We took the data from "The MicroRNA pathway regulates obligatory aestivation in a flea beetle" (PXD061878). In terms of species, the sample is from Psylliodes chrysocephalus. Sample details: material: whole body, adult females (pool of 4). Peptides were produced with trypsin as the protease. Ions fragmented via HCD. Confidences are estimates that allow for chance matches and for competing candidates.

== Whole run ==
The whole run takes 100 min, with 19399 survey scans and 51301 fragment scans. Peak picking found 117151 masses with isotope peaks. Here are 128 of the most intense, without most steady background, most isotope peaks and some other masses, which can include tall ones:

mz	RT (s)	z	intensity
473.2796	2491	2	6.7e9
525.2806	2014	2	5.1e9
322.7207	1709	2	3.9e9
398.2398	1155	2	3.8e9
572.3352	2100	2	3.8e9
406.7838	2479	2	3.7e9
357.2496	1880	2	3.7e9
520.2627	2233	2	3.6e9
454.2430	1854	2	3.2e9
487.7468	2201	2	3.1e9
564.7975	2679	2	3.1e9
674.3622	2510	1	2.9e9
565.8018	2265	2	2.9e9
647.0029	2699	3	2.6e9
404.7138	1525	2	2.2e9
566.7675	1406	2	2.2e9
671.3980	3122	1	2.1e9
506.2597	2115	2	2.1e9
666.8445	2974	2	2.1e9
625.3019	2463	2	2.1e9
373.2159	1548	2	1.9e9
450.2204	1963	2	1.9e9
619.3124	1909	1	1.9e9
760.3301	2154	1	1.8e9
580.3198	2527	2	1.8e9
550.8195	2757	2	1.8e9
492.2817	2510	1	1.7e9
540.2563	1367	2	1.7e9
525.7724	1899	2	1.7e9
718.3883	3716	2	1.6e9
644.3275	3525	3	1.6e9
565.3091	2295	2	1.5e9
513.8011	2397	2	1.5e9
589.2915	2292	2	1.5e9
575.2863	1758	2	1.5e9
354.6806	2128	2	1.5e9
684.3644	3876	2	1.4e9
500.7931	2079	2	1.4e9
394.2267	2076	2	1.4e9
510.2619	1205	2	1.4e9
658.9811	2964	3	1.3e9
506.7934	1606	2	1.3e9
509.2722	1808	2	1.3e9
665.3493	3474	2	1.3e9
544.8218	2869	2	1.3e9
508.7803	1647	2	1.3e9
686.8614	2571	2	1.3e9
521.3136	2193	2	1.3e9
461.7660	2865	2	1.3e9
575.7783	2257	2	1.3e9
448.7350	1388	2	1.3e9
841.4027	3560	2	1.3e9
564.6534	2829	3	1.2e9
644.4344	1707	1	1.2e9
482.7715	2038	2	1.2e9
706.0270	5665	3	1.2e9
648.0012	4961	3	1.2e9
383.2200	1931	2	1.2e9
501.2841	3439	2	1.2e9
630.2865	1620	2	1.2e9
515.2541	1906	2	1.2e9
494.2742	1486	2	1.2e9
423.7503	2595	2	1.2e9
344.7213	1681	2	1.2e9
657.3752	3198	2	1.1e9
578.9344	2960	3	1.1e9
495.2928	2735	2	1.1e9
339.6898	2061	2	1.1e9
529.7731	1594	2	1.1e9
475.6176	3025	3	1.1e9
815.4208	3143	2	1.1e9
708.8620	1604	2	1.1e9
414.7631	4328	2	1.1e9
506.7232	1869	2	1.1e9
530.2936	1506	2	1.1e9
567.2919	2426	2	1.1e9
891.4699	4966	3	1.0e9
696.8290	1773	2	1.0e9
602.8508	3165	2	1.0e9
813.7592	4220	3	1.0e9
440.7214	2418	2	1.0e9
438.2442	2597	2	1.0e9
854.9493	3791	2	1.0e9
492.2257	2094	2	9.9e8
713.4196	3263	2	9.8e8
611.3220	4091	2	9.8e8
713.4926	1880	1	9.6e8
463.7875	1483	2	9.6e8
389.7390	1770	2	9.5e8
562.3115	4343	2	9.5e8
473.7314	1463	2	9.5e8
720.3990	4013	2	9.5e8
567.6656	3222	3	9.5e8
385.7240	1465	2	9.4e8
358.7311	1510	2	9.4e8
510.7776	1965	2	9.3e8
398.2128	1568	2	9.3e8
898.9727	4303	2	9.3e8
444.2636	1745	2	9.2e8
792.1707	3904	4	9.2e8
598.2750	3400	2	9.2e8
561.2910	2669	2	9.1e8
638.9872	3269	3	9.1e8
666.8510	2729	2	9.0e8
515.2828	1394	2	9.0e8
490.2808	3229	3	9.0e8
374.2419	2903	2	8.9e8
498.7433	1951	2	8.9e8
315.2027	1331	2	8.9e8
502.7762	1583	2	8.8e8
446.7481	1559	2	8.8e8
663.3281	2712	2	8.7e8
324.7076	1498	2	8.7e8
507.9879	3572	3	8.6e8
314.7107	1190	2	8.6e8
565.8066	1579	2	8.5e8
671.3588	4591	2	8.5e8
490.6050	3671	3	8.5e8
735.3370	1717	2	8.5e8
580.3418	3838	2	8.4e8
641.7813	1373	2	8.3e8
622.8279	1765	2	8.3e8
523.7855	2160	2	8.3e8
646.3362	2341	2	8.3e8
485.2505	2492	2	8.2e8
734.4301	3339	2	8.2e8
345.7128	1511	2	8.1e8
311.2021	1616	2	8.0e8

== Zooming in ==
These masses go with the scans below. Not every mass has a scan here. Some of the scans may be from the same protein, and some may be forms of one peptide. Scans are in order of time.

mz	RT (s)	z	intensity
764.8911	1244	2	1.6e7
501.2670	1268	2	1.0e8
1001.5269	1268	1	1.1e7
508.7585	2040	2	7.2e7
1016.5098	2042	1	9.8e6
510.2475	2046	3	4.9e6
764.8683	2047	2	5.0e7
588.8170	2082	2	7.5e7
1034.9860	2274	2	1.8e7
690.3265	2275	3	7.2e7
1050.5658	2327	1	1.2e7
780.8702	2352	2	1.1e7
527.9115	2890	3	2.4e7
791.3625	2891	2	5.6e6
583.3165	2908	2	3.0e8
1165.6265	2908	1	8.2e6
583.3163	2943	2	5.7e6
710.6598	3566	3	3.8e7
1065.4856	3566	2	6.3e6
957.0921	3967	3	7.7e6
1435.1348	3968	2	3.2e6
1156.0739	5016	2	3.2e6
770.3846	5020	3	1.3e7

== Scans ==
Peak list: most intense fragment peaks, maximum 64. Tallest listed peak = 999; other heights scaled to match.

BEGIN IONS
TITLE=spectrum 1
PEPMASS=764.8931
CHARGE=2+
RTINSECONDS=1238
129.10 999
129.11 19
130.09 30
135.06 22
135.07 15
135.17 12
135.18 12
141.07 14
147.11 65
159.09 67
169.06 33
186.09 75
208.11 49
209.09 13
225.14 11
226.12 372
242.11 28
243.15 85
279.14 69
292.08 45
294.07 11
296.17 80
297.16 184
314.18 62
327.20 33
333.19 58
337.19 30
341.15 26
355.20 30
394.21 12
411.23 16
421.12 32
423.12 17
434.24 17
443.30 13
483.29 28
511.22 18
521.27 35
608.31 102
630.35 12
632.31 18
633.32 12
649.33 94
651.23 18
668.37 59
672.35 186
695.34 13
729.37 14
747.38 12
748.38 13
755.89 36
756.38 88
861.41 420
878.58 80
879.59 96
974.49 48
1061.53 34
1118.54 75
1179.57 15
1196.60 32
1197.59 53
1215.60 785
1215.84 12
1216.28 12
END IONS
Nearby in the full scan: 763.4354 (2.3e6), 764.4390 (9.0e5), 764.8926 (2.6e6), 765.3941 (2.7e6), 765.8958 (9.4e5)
Labelled peaks:
ion	m/z
y1 +K	147.11
y2 +W	333.19
y3 +T	434.24
y4 +S	521.27
y5 +Q	649.33
y7 +PD	861.41
y8 +I	974.49
y9 +S	1061.53
y10 +G	1118.54
y11 +P	1215.60
y11²⁺	608.31
y12²⁺ +K	672.35
y13²⁺ +N	729.37
b2 +AN	186.09
b3 +K	314.18
b4 +P	411.23
b7 +GSI	668.37
b12	1196.60
y1-H2O	129.10
y1-NH3	130.09
y5-NH3	632.31
y11-H2O	1197.59
b2-NH3	169.06
b3-H2O	296.17
b3-NH3	297.16
b4-NH3	394.21
b12-NH3	1179.57
prec-H2O²⁺	755.89
prec-NH3²⁺	756.38
internal-PGS	242.11
internal-NK	243.15
internal-PDQ	341.15
internal-PGSI	355.20
immonium W	159.09
Interpretation: ANKPGSIPDQSTWK
Chance of being right: 0.99
Protein: phosphoserine transaminase (PSYICH_LOCUS8318, A0A9P0G9T0)

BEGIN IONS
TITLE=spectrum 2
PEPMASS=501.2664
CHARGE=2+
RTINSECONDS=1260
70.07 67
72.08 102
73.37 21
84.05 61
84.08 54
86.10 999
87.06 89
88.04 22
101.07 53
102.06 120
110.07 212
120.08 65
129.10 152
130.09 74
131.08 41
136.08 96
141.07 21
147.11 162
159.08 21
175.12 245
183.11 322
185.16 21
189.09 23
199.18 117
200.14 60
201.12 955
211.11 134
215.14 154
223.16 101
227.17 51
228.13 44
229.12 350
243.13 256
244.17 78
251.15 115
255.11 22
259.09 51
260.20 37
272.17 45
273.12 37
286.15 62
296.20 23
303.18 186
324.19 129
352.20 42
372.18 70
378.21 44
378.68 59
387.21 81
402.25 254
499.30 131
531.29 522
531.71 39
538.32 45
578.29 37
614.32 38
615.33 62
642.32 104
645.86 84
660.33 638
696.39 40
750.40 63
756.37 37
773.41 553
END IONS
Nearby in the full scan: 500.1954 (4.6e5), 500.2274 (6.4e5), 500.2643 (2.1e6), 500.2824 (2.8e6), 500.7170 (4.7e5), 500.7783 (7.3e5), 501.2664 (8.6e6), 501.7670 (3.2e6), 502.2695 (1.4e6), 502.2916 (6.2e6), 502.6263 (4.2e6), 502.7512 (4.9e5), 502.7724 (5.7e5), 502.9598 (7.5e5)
Labelled peaks:
ion	m/z
y1 +R	175.12
y2 +Q	303.18
y3 +V	402.25
y4 +E	531.29
y5 +E	660.33
y6 +L	773.41
y6²⁺	387.21
b2 +EV	229.12
y2-NH3	286.15
y5-H2O	642.32
y6-H2O²⁺	378.21
b2-H2O	211.11
b3-H2O	324.19
a1	102.06
a2	201.12
internal-VQ-CO	200.14
internal-LE-CO	215.14
internal-VQ	228.13
internal-LE	243.13
internal-EE	259.09
internal-LEE	372.18
immonium V	72.08
immonium E-H2O	84.05
immonium L/I	86.10
immonium Q	101.07
Interpretation: EVLEEVQR
Chance of being right: 0.99
Protein: phosphoserine transaminase (PSYICH_LOCUS8318, A0A9P0G9T0)

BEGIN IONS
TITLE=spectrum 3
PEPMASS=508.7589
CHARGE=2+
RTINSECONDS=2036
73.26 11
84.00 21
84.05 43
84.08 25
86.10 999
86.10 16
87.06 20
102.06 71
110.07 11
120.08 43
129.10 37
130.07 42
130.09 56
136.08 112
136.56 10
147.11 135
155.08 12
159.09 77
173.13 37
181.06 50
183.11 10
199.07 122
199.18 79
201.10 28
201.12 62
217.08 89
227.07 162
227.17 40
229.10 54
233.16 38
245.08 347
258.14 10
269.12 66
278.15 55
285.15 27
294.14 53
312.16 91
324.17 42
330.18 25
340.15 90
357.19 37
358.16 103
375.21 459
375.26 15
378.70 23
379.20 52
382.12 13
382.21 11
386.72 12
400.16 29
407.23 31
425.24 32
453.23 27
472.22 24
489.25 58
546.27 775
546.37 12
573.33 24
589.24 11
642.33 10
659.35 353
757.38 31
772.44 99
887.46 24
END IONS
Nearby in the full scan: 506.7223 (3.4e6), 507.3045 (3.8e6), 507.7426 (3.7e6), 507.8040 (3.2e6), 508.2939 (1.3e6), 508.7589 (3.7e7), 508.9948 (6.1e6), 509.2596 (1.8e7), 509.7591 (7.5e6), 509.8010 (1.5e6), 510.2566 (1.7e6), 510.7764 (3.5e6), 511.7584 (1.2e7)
Labelled peaks:
ion	m/z
y1 +K	147.11
y2 +M	278.15
y3 +P	375.21
y4 +N	489.25
y5 +G	546.27
y6 +L	659.35
y6²⁺	330.18
y7 +L	772.44
y7²⁺	386.72
y8 +D	887.46
b2 +ED	245.08
b3 +L	358.16
y1-H2O	129.10
y1-NH3	130.09
y3-H2O	357.19
y4-NH3	472.22
y6-NH3	642.33
b2-H2O	227.07
b3-H2O	340.15
b4-H2O	453.23
a1	102.06
a2	217.08
internal-LL-CO	199.18
internal-PM-CO	201.10
internal-LL	227.17
internal-PM	229.10
internal-GNP	269.12
internal-LGN	285.15
internal-LGNP	382.21
internal-GNPM	400.16
immonium E-H2O	84.05
immonium K-NH3	84.08
immonium L/I	86.10
immonium N	87.06
Interpretation: EDLLGNPMK
Chance of being right: 0.99
Protein: phosphoserine transaminase (PSYICH_LOCUS8318, A0A9P0G9T0)

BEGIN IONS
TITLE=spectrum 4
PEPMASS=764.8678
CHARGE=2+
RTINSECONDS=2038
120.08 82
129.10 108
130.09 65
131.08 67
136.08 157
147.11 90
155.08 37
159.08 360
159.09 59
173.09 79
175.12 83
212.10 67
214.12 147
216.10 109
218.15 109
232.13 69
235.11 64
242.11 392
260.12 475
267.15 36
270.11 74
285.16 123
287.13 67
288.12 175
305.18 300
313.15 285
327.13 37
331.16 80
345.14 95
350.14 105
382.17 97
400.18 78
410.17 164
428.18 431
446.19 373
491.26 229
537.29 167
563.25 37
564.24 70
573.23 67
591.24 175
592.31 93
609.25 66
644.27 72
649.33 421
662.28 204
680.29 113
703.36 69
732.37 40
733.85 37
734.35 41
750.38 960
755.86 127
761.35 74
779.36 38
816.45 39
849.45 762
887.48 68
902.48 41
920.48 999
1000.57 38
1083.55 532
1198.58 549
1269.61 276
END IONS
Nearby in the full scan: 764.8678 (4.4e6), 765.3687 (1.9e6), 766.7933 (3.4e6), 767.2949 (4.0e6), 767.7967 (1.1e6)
Labelled peaks:
ion	m/z
y1 +K	147.11
y2 +A	218.15
y3 +S	305.18
y4 +W	491.26
y5 +T	592.31
y6 +G	649.33
y7 +T	750.38
y8 +V	849.45
y9 +A	920.48
y10 +Y	1083.55
y11 +D	1198.58
y12 +A	1269.61
b2 +TG	159.08
b3 +T	260.12
b4 +A	331.16
b5 +D	446.19
b6 +Y	609.25
b7 +A	680.29
b8 +V	779.36
y1-H2O	129.10
y1-NH3	130.09
y7-H2O	732.37
y9-H2O	902.48
b3-H2O	242.11
b4-H2O	313.15
b5-H2O	428.18
b6-H2O	591.24
b7-H2O	662.28
b8-H2O	761.35
a2	131.08
a3	232.13
prec-H2O²⁺	755.86
internal-TA-H2O	155.08
internal-TA	173.09
internal-YA	235.11
internal-TAD-H2O	270.11
internal-TAD	288.12
internal-GTAD	345.14
internal-ADY	350.14
immonium Y	136.08
immonium W	159.09
Interpretation: TGTADYAVTGTWSAK
Chance of being right: 0.99
Protein: phosphoserine transaminase (PSYICH_LOCUS8318, A0A9P0G9T0)

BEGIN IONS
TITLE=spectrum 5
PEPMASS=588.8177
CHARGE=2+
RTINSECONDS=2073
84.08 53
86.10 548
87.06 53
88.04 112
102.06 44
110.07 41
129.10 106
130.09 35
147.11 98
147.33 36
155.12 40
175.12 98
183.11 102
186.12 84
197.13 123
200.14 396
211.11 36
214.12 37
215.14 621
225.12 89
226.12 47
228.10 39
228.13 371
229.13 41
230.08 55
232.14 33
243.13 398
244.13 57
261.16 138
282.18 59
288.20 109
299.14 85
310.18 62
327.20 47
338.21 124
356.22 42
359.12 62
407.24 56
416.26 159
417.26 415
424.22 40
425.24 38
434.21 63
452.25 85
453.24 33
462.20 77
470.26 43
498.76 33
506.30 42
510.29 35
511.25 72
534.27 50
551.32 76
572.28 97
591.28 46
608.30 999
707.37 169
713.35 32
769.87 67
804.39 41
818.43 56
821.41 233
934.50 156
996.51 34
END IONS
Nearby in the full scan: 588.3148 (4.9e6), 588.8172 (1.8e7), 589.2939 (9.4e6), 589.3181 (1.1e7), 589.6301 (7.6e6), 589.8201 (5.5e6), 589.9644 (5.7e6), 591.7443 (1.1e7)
Labelled peaks:
ion	m/z
y1 +K	147.11
y2 +Y	310.18
y3 +N	424.22
y4 +S	511.25
y5 +P	608.30
y6 +V	707.37
y7 +N	821.41
y8 +L	934.50
b2 +EL	243.13
b3 +L	356.22
b4 +N	470.26
y1-H2O	129.10
y1-NH3	130.09
y5-NH3	591.28
y7-NH3	804.39
b2-H2O	225.12
b3-H2O	338.21
b4-H2O	452.25
b4-NH3	453.24
b5-H2O	551.32
a1	102.06
a2	215.14
internal-NV-CO	186.12
internal-VP	197.13
internal-LN-CO	200.14
internal-NV	214.12
internal-LN	228.13
internal-PSN	299.14
internal-LNV	327.20
internal-PSNY	462.20
immonium K-NH3	84.08
immonium L/I	86.10
immonium N	87.06
internal-LN+i	229.13
Interpretation: ELLNVPSNYK
Chance of being right: 0.99
Protein: phosphoserine transaminase (PSYICH_LOCUS8318, A0A9P0G9T0)

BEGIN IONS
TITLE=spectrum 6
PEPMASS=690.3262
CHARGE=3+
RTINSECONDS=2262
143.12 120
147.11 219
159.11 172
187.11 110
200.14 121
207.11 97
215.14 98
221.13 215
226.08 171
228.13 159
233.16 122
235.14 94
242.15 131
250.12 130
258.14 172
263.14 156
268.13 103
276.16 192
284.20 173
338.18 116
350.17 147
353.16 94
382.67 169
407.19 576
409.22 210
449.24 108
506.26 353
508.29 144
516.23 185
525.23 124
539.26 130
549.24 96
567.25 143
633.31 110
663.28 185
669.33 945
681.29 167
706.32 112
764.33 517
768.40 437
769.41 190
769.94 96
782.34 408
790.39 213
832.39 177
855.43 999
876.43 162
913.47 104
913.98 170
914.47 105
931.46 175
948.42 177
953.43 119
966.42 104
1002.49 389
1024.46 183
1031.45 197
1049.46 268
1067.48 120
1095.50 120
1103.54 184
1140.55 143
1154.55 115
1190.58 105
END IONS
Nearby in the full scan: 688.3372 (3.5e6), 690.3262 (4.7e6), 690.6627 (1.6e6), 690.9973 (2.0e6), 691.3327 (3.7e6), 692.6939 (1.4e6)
Labelled peaks:
ion	m/z
y1 +K	147.11
y2 +E	276.16
y3 +M	407.19
y4 +V	506.26
y5 +Y	669.33
y6 +V	768.40
y7 +S	855.43
y8 +F	1002.49
y9 +T	1103.54
y10 +S	1190.58
b5	567.25
b6 +N	681.29
b7 +T	782.34
b9 +PS	966.42
b10 +T	1067.48
y2-H2O	258.14
b2-H2O	226.08
b5-H2O	549.24
b6-H2O	663.28
b7-H2O	764.33
b7-H2O²⁺	382.67
b9-H2O	948.42
b10-H2O	1049.46
b10-H2O²⁺	525.23
b17-NH3²⁺	953.43
a5	539.26
internal-SV-CO	159.11
internal-SV	187.11
internal-VY-CO	235.14
internal-VY	263.14
internal-SVY	350.17
internal-HNT	353.16
internal-SVYV	449.24
Interpretation: ENSVHNTPSTFSVYVMEK
Chance of being right: 0.99
Protein: phosphoserine transaminase (PSYICH_LOCUS8318, A0A9P0G9T0)

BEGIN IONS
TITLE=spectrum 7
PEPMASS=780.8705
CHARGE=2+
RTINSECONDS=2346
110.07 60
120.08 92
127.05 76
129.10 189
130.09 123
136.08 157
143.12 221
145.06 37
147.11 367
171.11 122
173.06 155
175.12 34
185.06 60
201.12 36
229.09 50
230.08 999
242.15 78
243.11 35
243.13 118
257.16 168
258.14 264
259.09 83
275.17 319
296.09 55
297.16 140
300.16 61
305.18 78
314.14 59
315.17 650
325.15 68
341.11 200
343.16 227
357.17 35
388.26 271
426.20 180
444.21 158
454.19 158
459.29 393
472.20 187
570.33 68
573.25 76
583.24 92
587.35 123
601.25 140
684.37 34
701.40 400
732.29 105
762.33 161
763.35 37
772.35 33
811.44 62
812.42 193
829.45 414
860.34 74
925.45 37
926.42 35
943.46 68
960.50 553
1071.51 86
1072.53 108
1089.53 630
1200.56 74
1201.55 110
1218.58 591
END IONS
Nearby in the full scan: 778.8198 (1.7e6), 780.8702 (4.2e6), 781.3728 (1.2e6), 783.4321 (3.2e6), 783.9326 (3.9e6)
Labelled peaks:
ion	m/z
y1 +K	147.11
y2 +Q	275.17
y3 +L	388.26
y4 +A	459.29
y5 +Q	587.35
y6 +N	701.40
y7 +Q	829.45
y8 +M	960.50
y9 +E	1089.53
y10 +E	1218.58
b2 +N(+0.98)G	173.06
b3 +G	230.08
b4 +L	343.16
b5 +E	472.20
b6 +E	601.25
b7 +M	732.29
b8 +Q	860.34
y1-H2O	129.10
y1-NH3	130.09
y2-H2O	257.16
y2-NH3	258.14
y5-NH3	570.33
y6-NH3	684.37
y7-NH3	812.42
y8-NH3	943.46
y10-H2O	1200.56
y10-NH3	1201.55
b4-H2O	325.15
b5-H2O	454.19
b6-H2O	583.24
a2	145.06
a4	315.17
a5	444.21
a6	573.25
prec-NH3²⁺	772.35
internal-GL-CO	143.12
internal-GL	171.11
internal-LQ	242.15
internal-QN	243.11
internal-LE	243.13
internal-EE	259.09
internal-GLE	300.16
internal-NQA	314.14
Interpretation: N(+0.98)GGLEEMQNQALQK
Chance of being right: 0.99
Protein: phosphoserine transaminase (PSYICH_LOCUS8318, A0A9P0G9T0)

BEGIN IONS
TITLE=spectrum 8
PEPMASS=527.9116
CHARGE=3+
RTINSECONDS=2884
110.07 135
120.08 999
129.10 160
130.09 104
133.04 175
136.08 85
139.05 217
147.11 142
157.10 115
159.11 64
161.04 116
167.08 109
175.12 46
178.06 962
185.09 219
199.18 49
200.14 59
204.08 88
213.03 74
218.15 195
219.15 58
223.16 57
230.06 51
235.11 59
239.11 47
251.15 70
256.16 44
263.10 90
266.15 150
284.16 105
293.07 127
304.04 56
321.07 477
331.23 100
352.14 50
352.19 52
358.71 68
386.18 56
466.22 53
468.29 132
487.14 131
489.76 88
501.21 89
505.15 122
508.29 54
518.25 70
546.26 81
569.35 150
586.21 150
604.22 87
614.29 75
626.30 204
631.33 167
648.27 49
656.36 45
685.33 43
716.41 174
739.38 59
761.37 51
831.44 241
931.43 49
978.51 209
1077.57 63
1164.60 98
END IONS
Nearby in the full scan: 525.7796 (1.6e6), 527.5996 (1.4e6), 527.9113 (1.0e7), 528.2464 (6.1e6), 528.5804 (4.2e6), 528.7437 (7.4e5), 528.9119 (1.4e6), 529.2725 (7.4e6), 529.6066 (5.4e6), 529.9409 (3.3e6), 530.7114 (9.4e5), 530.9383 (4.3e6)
Labelled peaks:
ion	m/z
y1 +K	147.11
y2 +A	218.15
y3 +I	331.23
y4 +H	468.29
y5 +T	569.35
y6 +F	716.41
y6²⁺	358.71
y7 +D	831.44
y8 +F	978.51
y8²⁺	489.76
y9 +V	1077.57
y10 +S	1164.60
y11²⁺ +P	631.33
b2 +C(+57.02)C(+57.02)	321.07
b4 +PS	505.15
b5 +V	604.22
y1-H2O	129.10
y1-NH3	130.09
y2-H2O	200.14
b4-H2O	487.14
b5-H2O	586.21
a1	133.04
a2	293.07
internal-PS-CO	157.10
internal-PS-H2O	167.08
internal-PS	185.09
internal-HI-CO	223.16
internal-TH	239.11
internal-HI	251.15
internal-PSV-H2O	266.15
internal-PSV	284.16
internal-DFTH	501.21
internal-PSVFD	546.26
immonium H	110.07
immonium F	120.08
Interpretation: C(+57.02)C(+57.02)PSVFDFTHIAK
Chance of being right: 0.99
Protein: phosphoserine transaminase (PSYICH_LOCUS8318, A0A9P0G9T0)

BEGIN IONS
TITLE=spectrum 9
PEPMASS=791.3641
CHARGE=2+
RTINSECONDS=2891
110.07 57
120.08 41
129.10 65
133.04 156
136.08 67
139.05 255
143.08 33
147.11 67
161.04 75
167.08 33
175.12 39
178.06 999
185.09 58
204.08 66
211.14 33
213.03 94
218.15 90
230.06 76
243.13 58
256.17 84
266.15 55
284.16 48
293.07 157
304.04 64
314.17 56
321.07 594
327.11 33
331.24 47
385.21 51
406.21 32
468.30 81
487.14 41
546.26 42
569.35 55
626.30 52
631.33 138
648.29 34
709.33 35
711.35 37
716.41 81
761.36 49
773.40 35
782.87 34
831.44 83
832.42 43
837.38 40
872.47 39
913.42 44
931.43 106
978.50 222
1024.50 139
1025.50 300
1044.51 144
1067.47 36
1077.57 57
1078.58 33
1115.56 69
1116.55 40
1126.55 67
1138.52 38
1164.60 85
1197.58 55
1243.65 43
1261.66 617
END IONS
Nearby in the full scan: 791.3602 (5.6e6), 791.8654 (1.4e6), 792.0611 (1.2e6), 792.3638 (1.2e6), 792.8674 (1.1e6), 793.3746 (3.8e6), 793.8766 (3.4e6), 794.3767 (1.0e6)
Same neutral mass as scan 8, at another charge and at about the same time. The peaks in common include scan 8's y3, y4, y6, y7, y8, y9, y10 and y11²⁺.
Labelled peaks:
ion	m/z
y1 +K	147.11
y2 +A	218.15
y3 +I	331.24
y4 +H	468.30
y6 +FT	716.41
y7 +D	831.44
y8 +F	978.50
y9 +V	1077.57
y10 +S	1164.60
y11 +P	1261.66
y11²⁺	631.33
y12²⁺ +C(+57.02)	711.35
b2 +C(+57.02)C(+57.02)	321.07
y1-H2O	129.10
y11-H2O	1243.65
b4-H2O	487.14
a1	133.04
a2	293.07
internal-PS-H2O	167.08
internal-PS	185.09
internal-PSV-H2O	266.15
internal-PSV	284.16
internal-PSVFD	546.26
immonium H	110.07
immonium F	120.08
Interpretation: C(+57.02)C(+57.02)PSVFDFTHIAK
Chance of being right: 0.99
Protein: phosphoserine transaminase (PSYICH_LOCUS8318, A0A9P0G9T0)

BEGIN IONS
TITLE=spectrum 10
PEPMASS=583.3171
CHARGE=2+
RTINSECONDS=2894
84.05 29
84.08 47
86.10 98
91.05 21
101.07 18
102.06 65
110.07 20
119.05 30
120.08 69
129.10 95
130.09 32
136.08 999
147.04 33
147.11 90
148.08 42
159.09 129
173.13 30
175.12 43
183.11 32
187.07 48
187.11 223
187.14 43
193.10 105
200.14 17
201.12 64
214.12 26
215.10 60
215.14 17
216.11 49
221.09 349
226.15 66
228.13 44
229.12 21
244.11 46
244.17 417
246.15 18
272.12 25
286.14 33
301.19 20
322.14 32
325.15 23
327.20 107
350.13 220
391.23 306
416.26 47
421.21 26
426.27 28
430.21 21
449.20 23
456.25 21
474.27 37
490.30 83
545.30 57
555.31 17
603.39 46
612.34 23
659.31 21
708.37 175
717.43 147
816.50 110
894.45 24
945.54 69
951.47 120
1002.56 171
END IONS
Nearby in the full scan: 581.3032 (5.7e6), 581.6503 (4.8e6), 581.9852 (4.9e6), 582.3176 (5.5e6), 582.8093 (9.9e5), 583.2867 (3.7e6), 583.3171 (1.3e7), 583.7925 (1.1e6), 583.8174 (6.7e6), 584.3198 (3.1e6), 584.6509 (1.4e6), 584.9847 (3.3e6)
Labelled peaks:
ion	m/z
y1 +K	147.11
y2 +P	244.17
y3 +F	391.23
y4 +V	490.30
y5 +L	603.39
y6 +N	717.43
y7 +V	816.50
y8 +E	945.54
y9 +G	1002.56
b2 +YG	221.09
b3 +E	350.13
b4 +V	449.20
y1-H2O	129.10
y1-NH3	130.09
y2-H2O	226.15
a2	193.10
a3	322.14
a4	421.21
internal-GE	187.07
internal-NL-CO	200.14
internal-EV-CO	201.12
internal-VN	214.12
internal-NL	228.13
internal-EV	229.12
internal-GEV	286.14
internal-VNL	327.20
internal-VNLV	426.27
internal-EVNL	456.25
internal-NLVF	474.27
immonium E-H2O	84.05
immonium K-NH3	84.08
immonium L/I	86.10
immonium E	102.06
immonium F	120.08
immonium Y	136.08
Interpretation: YGEVNLVFPK
Chance of being right: 0.99
Protein: phosphoserine transaminase (PSYICH_LOCUS8318, A0A9P0G9T0)

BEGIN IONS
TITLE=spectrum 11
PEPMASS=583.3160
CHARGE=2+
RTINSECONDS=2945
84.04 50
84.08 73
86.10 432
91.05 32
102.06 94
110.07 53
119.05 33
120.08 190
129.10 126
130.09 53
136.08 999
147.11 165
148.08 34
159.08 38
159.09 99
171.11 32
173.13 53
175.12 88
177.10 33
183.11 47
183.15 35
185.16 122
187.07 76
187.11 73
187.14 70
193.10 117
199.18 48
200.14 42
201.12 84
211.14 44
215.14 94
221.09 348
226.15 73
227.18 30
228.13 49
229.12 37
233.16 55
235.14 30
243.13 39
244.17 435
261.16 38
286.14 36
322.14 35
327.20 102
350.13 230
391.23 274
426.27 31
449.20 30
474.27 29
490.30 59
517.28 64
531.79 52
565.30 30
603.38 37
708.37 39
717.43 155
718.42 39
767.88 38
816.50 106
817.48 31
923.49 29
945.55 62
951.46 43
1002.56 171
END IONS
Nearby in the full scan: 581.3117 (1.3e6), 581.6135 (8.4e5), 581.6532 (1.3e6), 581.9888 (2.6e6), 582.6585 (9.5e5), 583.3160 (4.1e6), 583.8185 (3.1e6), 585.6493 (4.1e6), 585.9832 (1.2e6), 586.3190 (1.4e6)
The same precursor as scan 10. Shared peaks include that scan's y1, y2, y3, y4, y5, y6, y7 and y9.
Labelled peaks:
ion	m/z
y1 +K	147.11
y2 +P	244.17
y3 +F	391.23
y4 +V	490.30
y5 +L	603.38
y6 +N	717.43
y7 +V	816.50
y9 +GE	1002.56
b2 +YG	221.09
b3 +E	350.13
b4 +V	449.20
y1-H2O	129.10
y1-NH3	130.09
y2-H2O	226.15
a2	193.10
a3	322.14
internal-GE-CO	159.08
internal-GE	187.07
internal-NL-CO	200.14
internal-EV-CO	201.12
internal-NL	228.13
internal-EV	229.12
internal-GEV	286.14
internal-VNL	327.20
internal-VNLV	426.27
internal-NLVF	474.27
immonium E-H2O	84.04
immonium K-NH3	84.08
immonium L/I	86.10
immonium E	102.06
immonium F	120.08
immonium Y	136.08
Interpretation: YGEVNLVFPK
Chance of being right: 0.99
Protein: phosphoserine transaminase (PSYICH_LOCUS8318, A0A9P0G9T0)

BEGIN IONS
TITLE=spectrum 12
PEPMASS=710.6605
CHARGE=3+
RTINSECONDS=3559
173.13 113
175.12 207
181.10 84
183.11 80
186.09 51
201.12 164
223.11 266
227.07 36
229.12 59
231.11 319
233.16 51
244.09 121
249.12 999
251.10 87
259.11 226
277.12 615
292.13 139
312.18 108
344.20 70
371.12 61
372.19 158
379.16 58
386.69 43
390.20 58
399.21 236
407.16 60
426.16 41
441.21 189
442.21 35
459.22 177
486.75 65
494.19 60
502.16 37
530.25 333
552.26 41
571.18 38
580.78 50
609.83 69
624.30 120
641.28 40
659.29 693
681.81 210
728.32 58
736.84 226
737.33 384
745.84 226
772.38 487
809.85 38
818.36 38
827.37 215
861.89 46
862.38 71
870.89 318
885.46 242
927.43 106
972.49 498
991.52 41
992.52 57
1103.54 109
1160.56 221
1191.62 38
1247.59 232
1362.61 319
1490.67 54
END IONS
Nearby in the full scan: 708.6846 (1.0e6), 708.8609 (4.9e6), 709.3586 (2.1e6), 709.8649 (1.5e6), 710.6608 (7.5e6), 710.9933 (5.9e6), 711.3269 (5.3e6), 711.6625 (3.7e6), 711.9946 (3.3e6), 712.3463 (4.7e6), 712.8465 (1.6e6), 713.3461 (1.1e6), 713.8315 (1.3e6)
Labelled peaks:
ion	m/z
y1 +R	175.12
y2 +H	312.18
y3 +S	399.21
y4 +M	530.25
y5 +E	659.29
y6 +I	772.38
y6²⁺	386.69
y7 +L	885.46
y8 +S	972.49
y8²⁺	486.75
y9 +M	1103.54
y10 +G	1160.56
y10²⁺	580.78
y11 +S	1247.59
y11²⁺	624.30
y12 +D	1362.61
y12²⁺	681.81
y13 +Q	1490.67
y13²⁺	745.84
y14²⁺ +Y	827.37
y15²⁺ +S	870.89
y16²⁺ +L	927.43
b2 +EF	277.12
b3 +L	390.20
y5-H2O	641.28
y13-H2O²⁺	736.84
y13-NH3²⁺	737.33
y14-H2O²⁺	818.36
y15-NH3²⁺	862.38
b2-H2O	259.11
b3-H2O	372.19
b4-H2O	459.22
a2	249.12
internal-LS-CO	173.13
internal-LS-H2O	183.11
internal-LS	201.12
internal-SY-CO	223.11
internal-QD	244.09
internal-SY	251.10
internal-YQ	292.13
internal-SYQ	379.16
internal-YQD	407.16
internal-SYQD	494.19
Interpretation: EFLSYQDSGMSLIEMSHR
Chance of being right: 0.99
Protein: phosphoserine transaminase (PSYICH_LOCUS8318, A0A9P0G9T0)

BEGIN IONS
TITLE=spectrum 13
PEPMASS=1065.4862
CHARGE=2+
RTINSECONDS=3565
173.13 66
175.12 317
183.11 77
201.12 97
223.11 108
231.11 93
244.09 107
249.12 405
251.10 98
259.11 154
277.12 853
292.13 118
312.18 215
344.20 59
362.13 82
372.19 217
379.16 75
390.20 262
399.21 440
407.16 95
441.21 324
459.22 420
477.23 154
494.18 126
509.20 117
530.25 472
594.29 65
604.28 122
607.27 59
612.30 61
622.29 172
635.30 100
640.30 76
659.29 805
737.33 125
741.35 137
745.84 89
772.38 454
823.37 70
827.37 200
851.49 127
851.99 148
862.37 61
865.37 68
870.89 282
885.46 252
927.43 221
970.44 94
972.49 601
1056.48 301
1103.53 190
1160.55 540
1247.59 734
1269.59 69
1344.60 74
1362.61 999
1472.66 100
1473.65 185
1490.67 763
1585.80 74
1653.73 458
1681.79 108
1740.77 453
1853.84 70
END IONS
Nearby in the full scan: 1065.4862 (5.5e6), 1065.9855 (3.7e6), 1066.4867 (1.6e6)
The same neutral mass as scan 12, in a different charge state and at about the same time. Shared peaks include scan 12's y10, y11, y12, y13, y13²⁺, y14²⁺, y15²⁺ and y16²⁺.
Labelled peaks:
ion	m/z
y1 +R	175.12
y2 +H	312.18
y3 +S	399.21
y4 +M	530.25
y5 +E	659.29
y6 +I	772.38
y7 +L	885.46
y8 +S	972.49
y9 +M	1103.53
y10 +G	1160.55
y11 +S	1247.59
y12 +D	1362.61
y13 +Q	1490.67
y13²⁺	745.84
y14 +Y	1653.73
y14²⁺	827.37
y15 +S	1740.77
y15²⁺	870.89
y16 +L	1853.84
y16²⁺	927.43
b2 +EF	277.12
b3 +L	390.20
b4 +S	477.23
b5 +Y	640.30
y12-H2O	1344.60
y13-H2O	1472.66
y13-NH3	1473.65
y13-NH3²⁺	737.33
y15-NH3²⁺	862.37
b2-H2O	259.11
b3-H2O	372.19
b4-H2O	459.22
b5-H2O	622.29
b7-H2O	865.37
a2	249.12
a5	612.30
prec-H2O²⁺	1056.48
internal-LS-CO	173.13
internal-LS-H2O	183.11
internal-LS	201.12
internal-SY-CO	223.11
internal-QD	244.09
internal-SY	251.10
internal-YQ	292.13
internal-SYQ	379.16
internal-YQD	407.16
Interpretation: EFLSYQDSGMSLIEMSHR
Chance of being right: 0.99
Protein: phosphoserine transaminase (PSYICH_LOCUS8318, A0A9P0G9T0)

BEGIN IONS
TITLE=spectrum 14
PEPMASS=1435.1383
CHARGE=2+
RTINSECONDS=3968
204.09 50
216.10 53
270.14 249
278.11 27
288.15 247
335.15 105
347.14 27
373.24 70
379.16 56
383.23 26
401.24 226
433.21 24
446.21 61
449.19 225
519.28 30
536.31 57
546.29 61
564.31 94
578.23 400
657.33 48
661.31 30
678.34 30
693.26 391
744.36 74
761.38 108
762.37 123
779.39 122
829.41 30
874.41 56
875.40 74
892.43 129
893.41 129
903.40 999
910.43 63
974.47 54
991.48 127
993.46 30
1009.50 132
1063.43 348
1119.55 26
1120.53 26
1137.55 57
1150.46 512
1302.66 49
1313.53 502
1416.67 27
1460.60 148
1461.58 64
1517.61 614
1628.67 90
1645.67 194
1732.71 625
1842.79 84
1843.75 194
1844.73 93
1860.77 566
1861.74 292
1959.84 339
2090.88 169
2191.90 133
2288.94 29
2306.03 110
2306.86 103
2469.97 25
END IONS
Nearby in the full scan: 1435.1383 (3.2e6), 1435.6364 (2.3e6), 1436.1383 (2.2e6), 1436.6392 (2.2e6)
Labelled peaks:
ion	m/z
y2 +C(+57.02)R	335.15
y3 +N	449.19
y4 +E	578.23
y5 +D	693.26
y7 +PI	903.40
y8 +C(+57.02)	1063.43
y9 +S	1150.46
y10 +Y	1313.53
y11 +F	1460.60
y12 +G	1517.61
y13 +Q	1645.67
y14 +S	1732.71
y15 +Q	1860.77
y16 +V	1959.84
y17 +M	2090.88
b3 +SSL	288.15
b4 +L	401.24
b5 +Y	564.31
b6 +N	678.34
b7 +T	779.39
b8 +M	910.43
b9 +V	1009.50
y15-NH3	1843.75
y19-NH3	2288.94
b3-H2O	270.14
b4-H2O	383.23
b5-H2O	546.29
b6-NH3	661.31
b7-H2O	761.38
b7-NH3	762.37
b8-H2O	892.43
b8-NH3	893.41
b9-H2O	991.48
b10-H2O	1119.55
b10-NH3	1120.53
a4	373.24
a5	536.31
internal-NT	216.10
internal-YN	278.11
internal-NTM	347.14
internal-YNT	379.16
internal-NTMV	446.21
Interpretation: SSLLYNTMVQSQGFYSC(+57.02)PIDENC(+57.02)R
Chance of being right: 0.99
Protein: phosphoserine transaminase (PSYICH_LOCUS8318, A0A9P0G9T0)

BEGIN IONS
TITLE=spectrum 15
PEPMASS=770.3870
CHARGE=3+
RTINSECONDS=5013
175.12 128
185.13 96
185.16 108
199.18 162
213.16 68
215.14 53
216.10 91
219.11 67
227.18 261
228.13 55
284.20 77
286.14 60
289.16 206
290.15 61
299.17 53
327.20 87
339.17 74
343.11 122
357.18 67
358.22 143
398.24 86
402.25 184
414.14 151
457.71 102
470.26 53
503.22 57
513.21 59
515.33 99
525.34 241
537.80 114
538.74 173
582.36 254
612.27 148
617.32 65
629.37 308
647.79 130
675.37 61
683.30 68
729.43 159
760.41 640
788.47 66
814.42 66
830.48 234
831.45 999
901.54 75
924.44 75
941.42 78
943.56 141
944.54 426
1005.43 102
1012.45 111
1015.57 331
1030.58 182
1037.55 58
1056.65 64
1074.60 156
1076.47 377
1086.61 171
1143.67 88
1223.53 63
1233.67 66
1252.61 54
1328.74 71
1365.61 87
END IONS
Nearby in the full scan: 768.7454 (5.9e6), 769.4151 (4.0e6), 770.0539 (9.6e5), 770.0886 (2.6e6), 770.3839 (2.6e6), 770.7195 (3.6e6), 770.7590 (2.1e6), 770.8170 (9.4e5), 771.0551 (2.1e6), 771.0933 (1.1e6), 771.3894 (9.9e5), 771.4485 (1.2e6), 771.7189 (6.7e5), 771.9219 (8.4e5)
Labelled peaks:
ion	m/z
y1 +R	175.12
y2 +N	289.16
y3 +L	402.25
y4 +L	515.33
y5 +N	629.37
y6 +M	760.41
y7 +A	831.45
y8 +I	944.54
y9 +A	1015.57
y10 +A	1086.61
y11 +F	1233.67
b2 +II	227.18
b3 +M	358.22
b5 +MQ	617.32
b10	1005.43
b11 +A	1076.47
b12 +F	1223.53
b14 +AA	1365.61
y7-NH3	814.42
a2	199.18
internal-AI	185.13
internal-AF	219.11
internal-NL	228.13
internal-AFA	290.15
internal-AAIA	327.20
Interpretation: IIMMQGGGC(+57.02)GAFAAIAMNLLNR
Chance of being right: 0.99
Protein: phosphoserine transaminase (PSYICH_LOCUS8318, A0A9P0G9T0)

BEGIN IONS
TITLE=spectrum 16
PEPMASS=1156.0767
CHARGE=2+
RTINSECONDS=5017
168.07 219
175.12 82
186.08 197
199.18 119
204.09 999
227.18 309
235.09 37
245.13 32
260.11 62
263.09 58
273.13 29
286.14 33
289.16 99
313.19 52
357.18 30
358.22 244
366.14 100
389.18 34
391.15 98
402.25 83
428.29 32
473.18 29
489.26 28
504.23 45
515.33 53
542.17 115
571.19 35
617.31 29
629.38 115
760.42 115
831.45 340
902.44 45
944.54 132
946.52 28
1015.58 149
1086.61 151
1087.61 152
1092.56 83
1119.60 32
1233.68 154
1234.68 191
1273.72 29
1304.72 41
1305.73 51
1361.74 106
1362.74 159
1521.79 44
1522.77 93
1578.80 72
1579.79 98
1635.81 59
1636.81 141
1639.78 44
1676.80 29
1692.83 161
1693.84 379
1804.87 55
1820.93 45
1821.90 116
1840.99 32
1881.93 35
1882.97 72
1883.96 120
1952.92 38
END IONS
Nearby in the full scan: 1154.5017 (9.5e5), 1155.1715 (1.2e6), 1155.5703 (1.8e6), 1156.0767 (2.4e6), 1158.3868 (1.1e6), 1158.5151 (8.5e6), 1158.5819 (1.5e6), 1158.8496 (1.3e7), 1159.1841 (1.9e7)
Labelled peaks:
ion	m/z
y1 +R	175.12
y2 +N	289.16
y3 +L	402.25
y4 +L	515.33
y5 +N	629.38
y6 +M	760.42
y7 +A	831.45
y8 +I	944.54
y9 +A	1015.58
y10 +A	1086.61
y11 +F	1233.68
y12 +A	1304.72
y13 +G	1361.74
y14 +C(+57.02)	1521.79
y15 +G	1578.80
y16 +G	1635.81
y17 +G	1692.83
b2 +II	227.18
b3 +M	358.22
b4 +M	489.26
b5 +Q	617.31
y18-NH3²⁺	902.44
a2	199.18
internal-MMQ	391.15
internal-IMMQ	504.23
y10+i	1087.61
y11+i	1234.68
y13+i	1362.74
y15+i	1579.79
y16+i	1636.81
y17+i	1693.84
Interpretation: IIMMQGGGC(+57.02)GAFAAIAMNLLNR via the M+2 peak
Chance of being right: 0.98
Protein: phosphoserine transaminase (PSYICH_LOCUS8318, A0A9P0G9T0)

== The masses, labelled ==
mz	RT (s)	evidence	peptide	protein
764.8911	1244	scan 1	ANKPGSIPDQSTWK	phosphoserine transaminase (A0A9P0G9T0)
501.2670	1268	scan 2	EVLEEVQR	phosphoserine transaminase (A0A9P0G9T0)
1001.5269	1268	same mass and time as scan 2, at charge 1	EVLEEVQR	phosphoserine transaminase (A0A9P0G9T0)
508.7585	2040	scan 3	EDLLGNPMK	phosphoserine transaminase (A0A9P0G9T0)
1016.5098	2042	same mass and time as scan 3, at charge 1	EDLLGNPMK	phosphoserine transaminase (A0A9P0G9T0)
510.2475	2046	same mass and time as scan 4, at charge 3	TGTADYAVTGTWSAK	phosphoserine transaminase (A0A9P0G9T0)
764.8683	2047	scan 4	TGTADYAVTGTWSAK	phosphoserine transaminase (A0A9P0G9T0)
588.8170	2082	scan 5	ELLNVPSNYK	phosphoserine transaminase (A0A9P0G9T0)
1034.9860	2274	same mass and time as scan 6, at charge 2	ENSVHNTPSTFSVYVMEK	phosphoserine transaminase (A0A9P0G9T0)
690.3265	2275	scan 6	ENSVHNTPSTFSVYVMEK	phosphoserine transaminase (A0A9P0G9T0)
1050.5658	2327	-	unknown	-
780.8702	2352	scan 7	N(+0.98)GGLEEMQNQALQK	phosphoserine transaminase (A0A9P0G9T0)
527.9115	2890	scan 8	C(+57.02)C(+57.02)PSVFDFTHIAK	phosphoserine transaminase (A0A9P0G9T0)
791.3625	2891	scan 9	C(+57.02)C(+57.02)PSVFDFTHIAK	phosphoserine transaminase (A0A9P0G9T0)
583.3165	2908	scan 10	YGEVNLVFPK	phosphoserine transaminase (A0A9P0G9T0)
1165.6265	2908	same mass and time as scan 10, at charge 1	YGEVNLVFPK	phosphoserine transaminase (A0A9P0G9T0)
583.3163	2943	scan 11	YGEVNLVFPK	phosphoserine transaminase (A0A9P0G9T0)
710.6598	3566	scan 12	EFLSYQDSGMSLIEMSHR	phosphoserine transaminase (A0A9P0G9T0)
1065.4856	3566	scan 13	EFLSYQDSGMSLIEMSHR	phosphoserine transaminase (A0A9P0G9T0)
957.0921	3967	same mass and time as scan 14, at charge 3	SSLLYNTMVQSQGFYSC(+57.02)PIDENC(+57.02)R	phosphoserine transaminase (A0A9P0G9T0)
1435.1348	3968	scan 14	SSLLYNTMVQSQGFYSC(+57.02)PIDENC(+57.02)R	phosphoserine transaminase (A0A9P0G9T0)
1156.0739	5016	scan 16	IIMMQGGGC(+57.02)GAFAAIAMNLLNR via the M+2 peak	phosphoserine transaminase (A0A9P0G9T0)
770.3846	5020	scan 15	IIMMQGGGC(+57.02)GAFAAIAMNLLNR	phosphoserine transaminase (A0A9P0G9T0)

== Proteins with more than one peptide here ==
- Scans 1, 2, 3, 4, 5, 6, 7, 8, 9, 10, 11, 12, 13, 14, 15 and 16: 12 peptides of phosphoserine transaminase (PSYICH_LOCUS8318, A0A9P0G9T0). These scans cover residues 20-45, 62-108, 116-139, 212-251 and 259-296 of its 369 residues.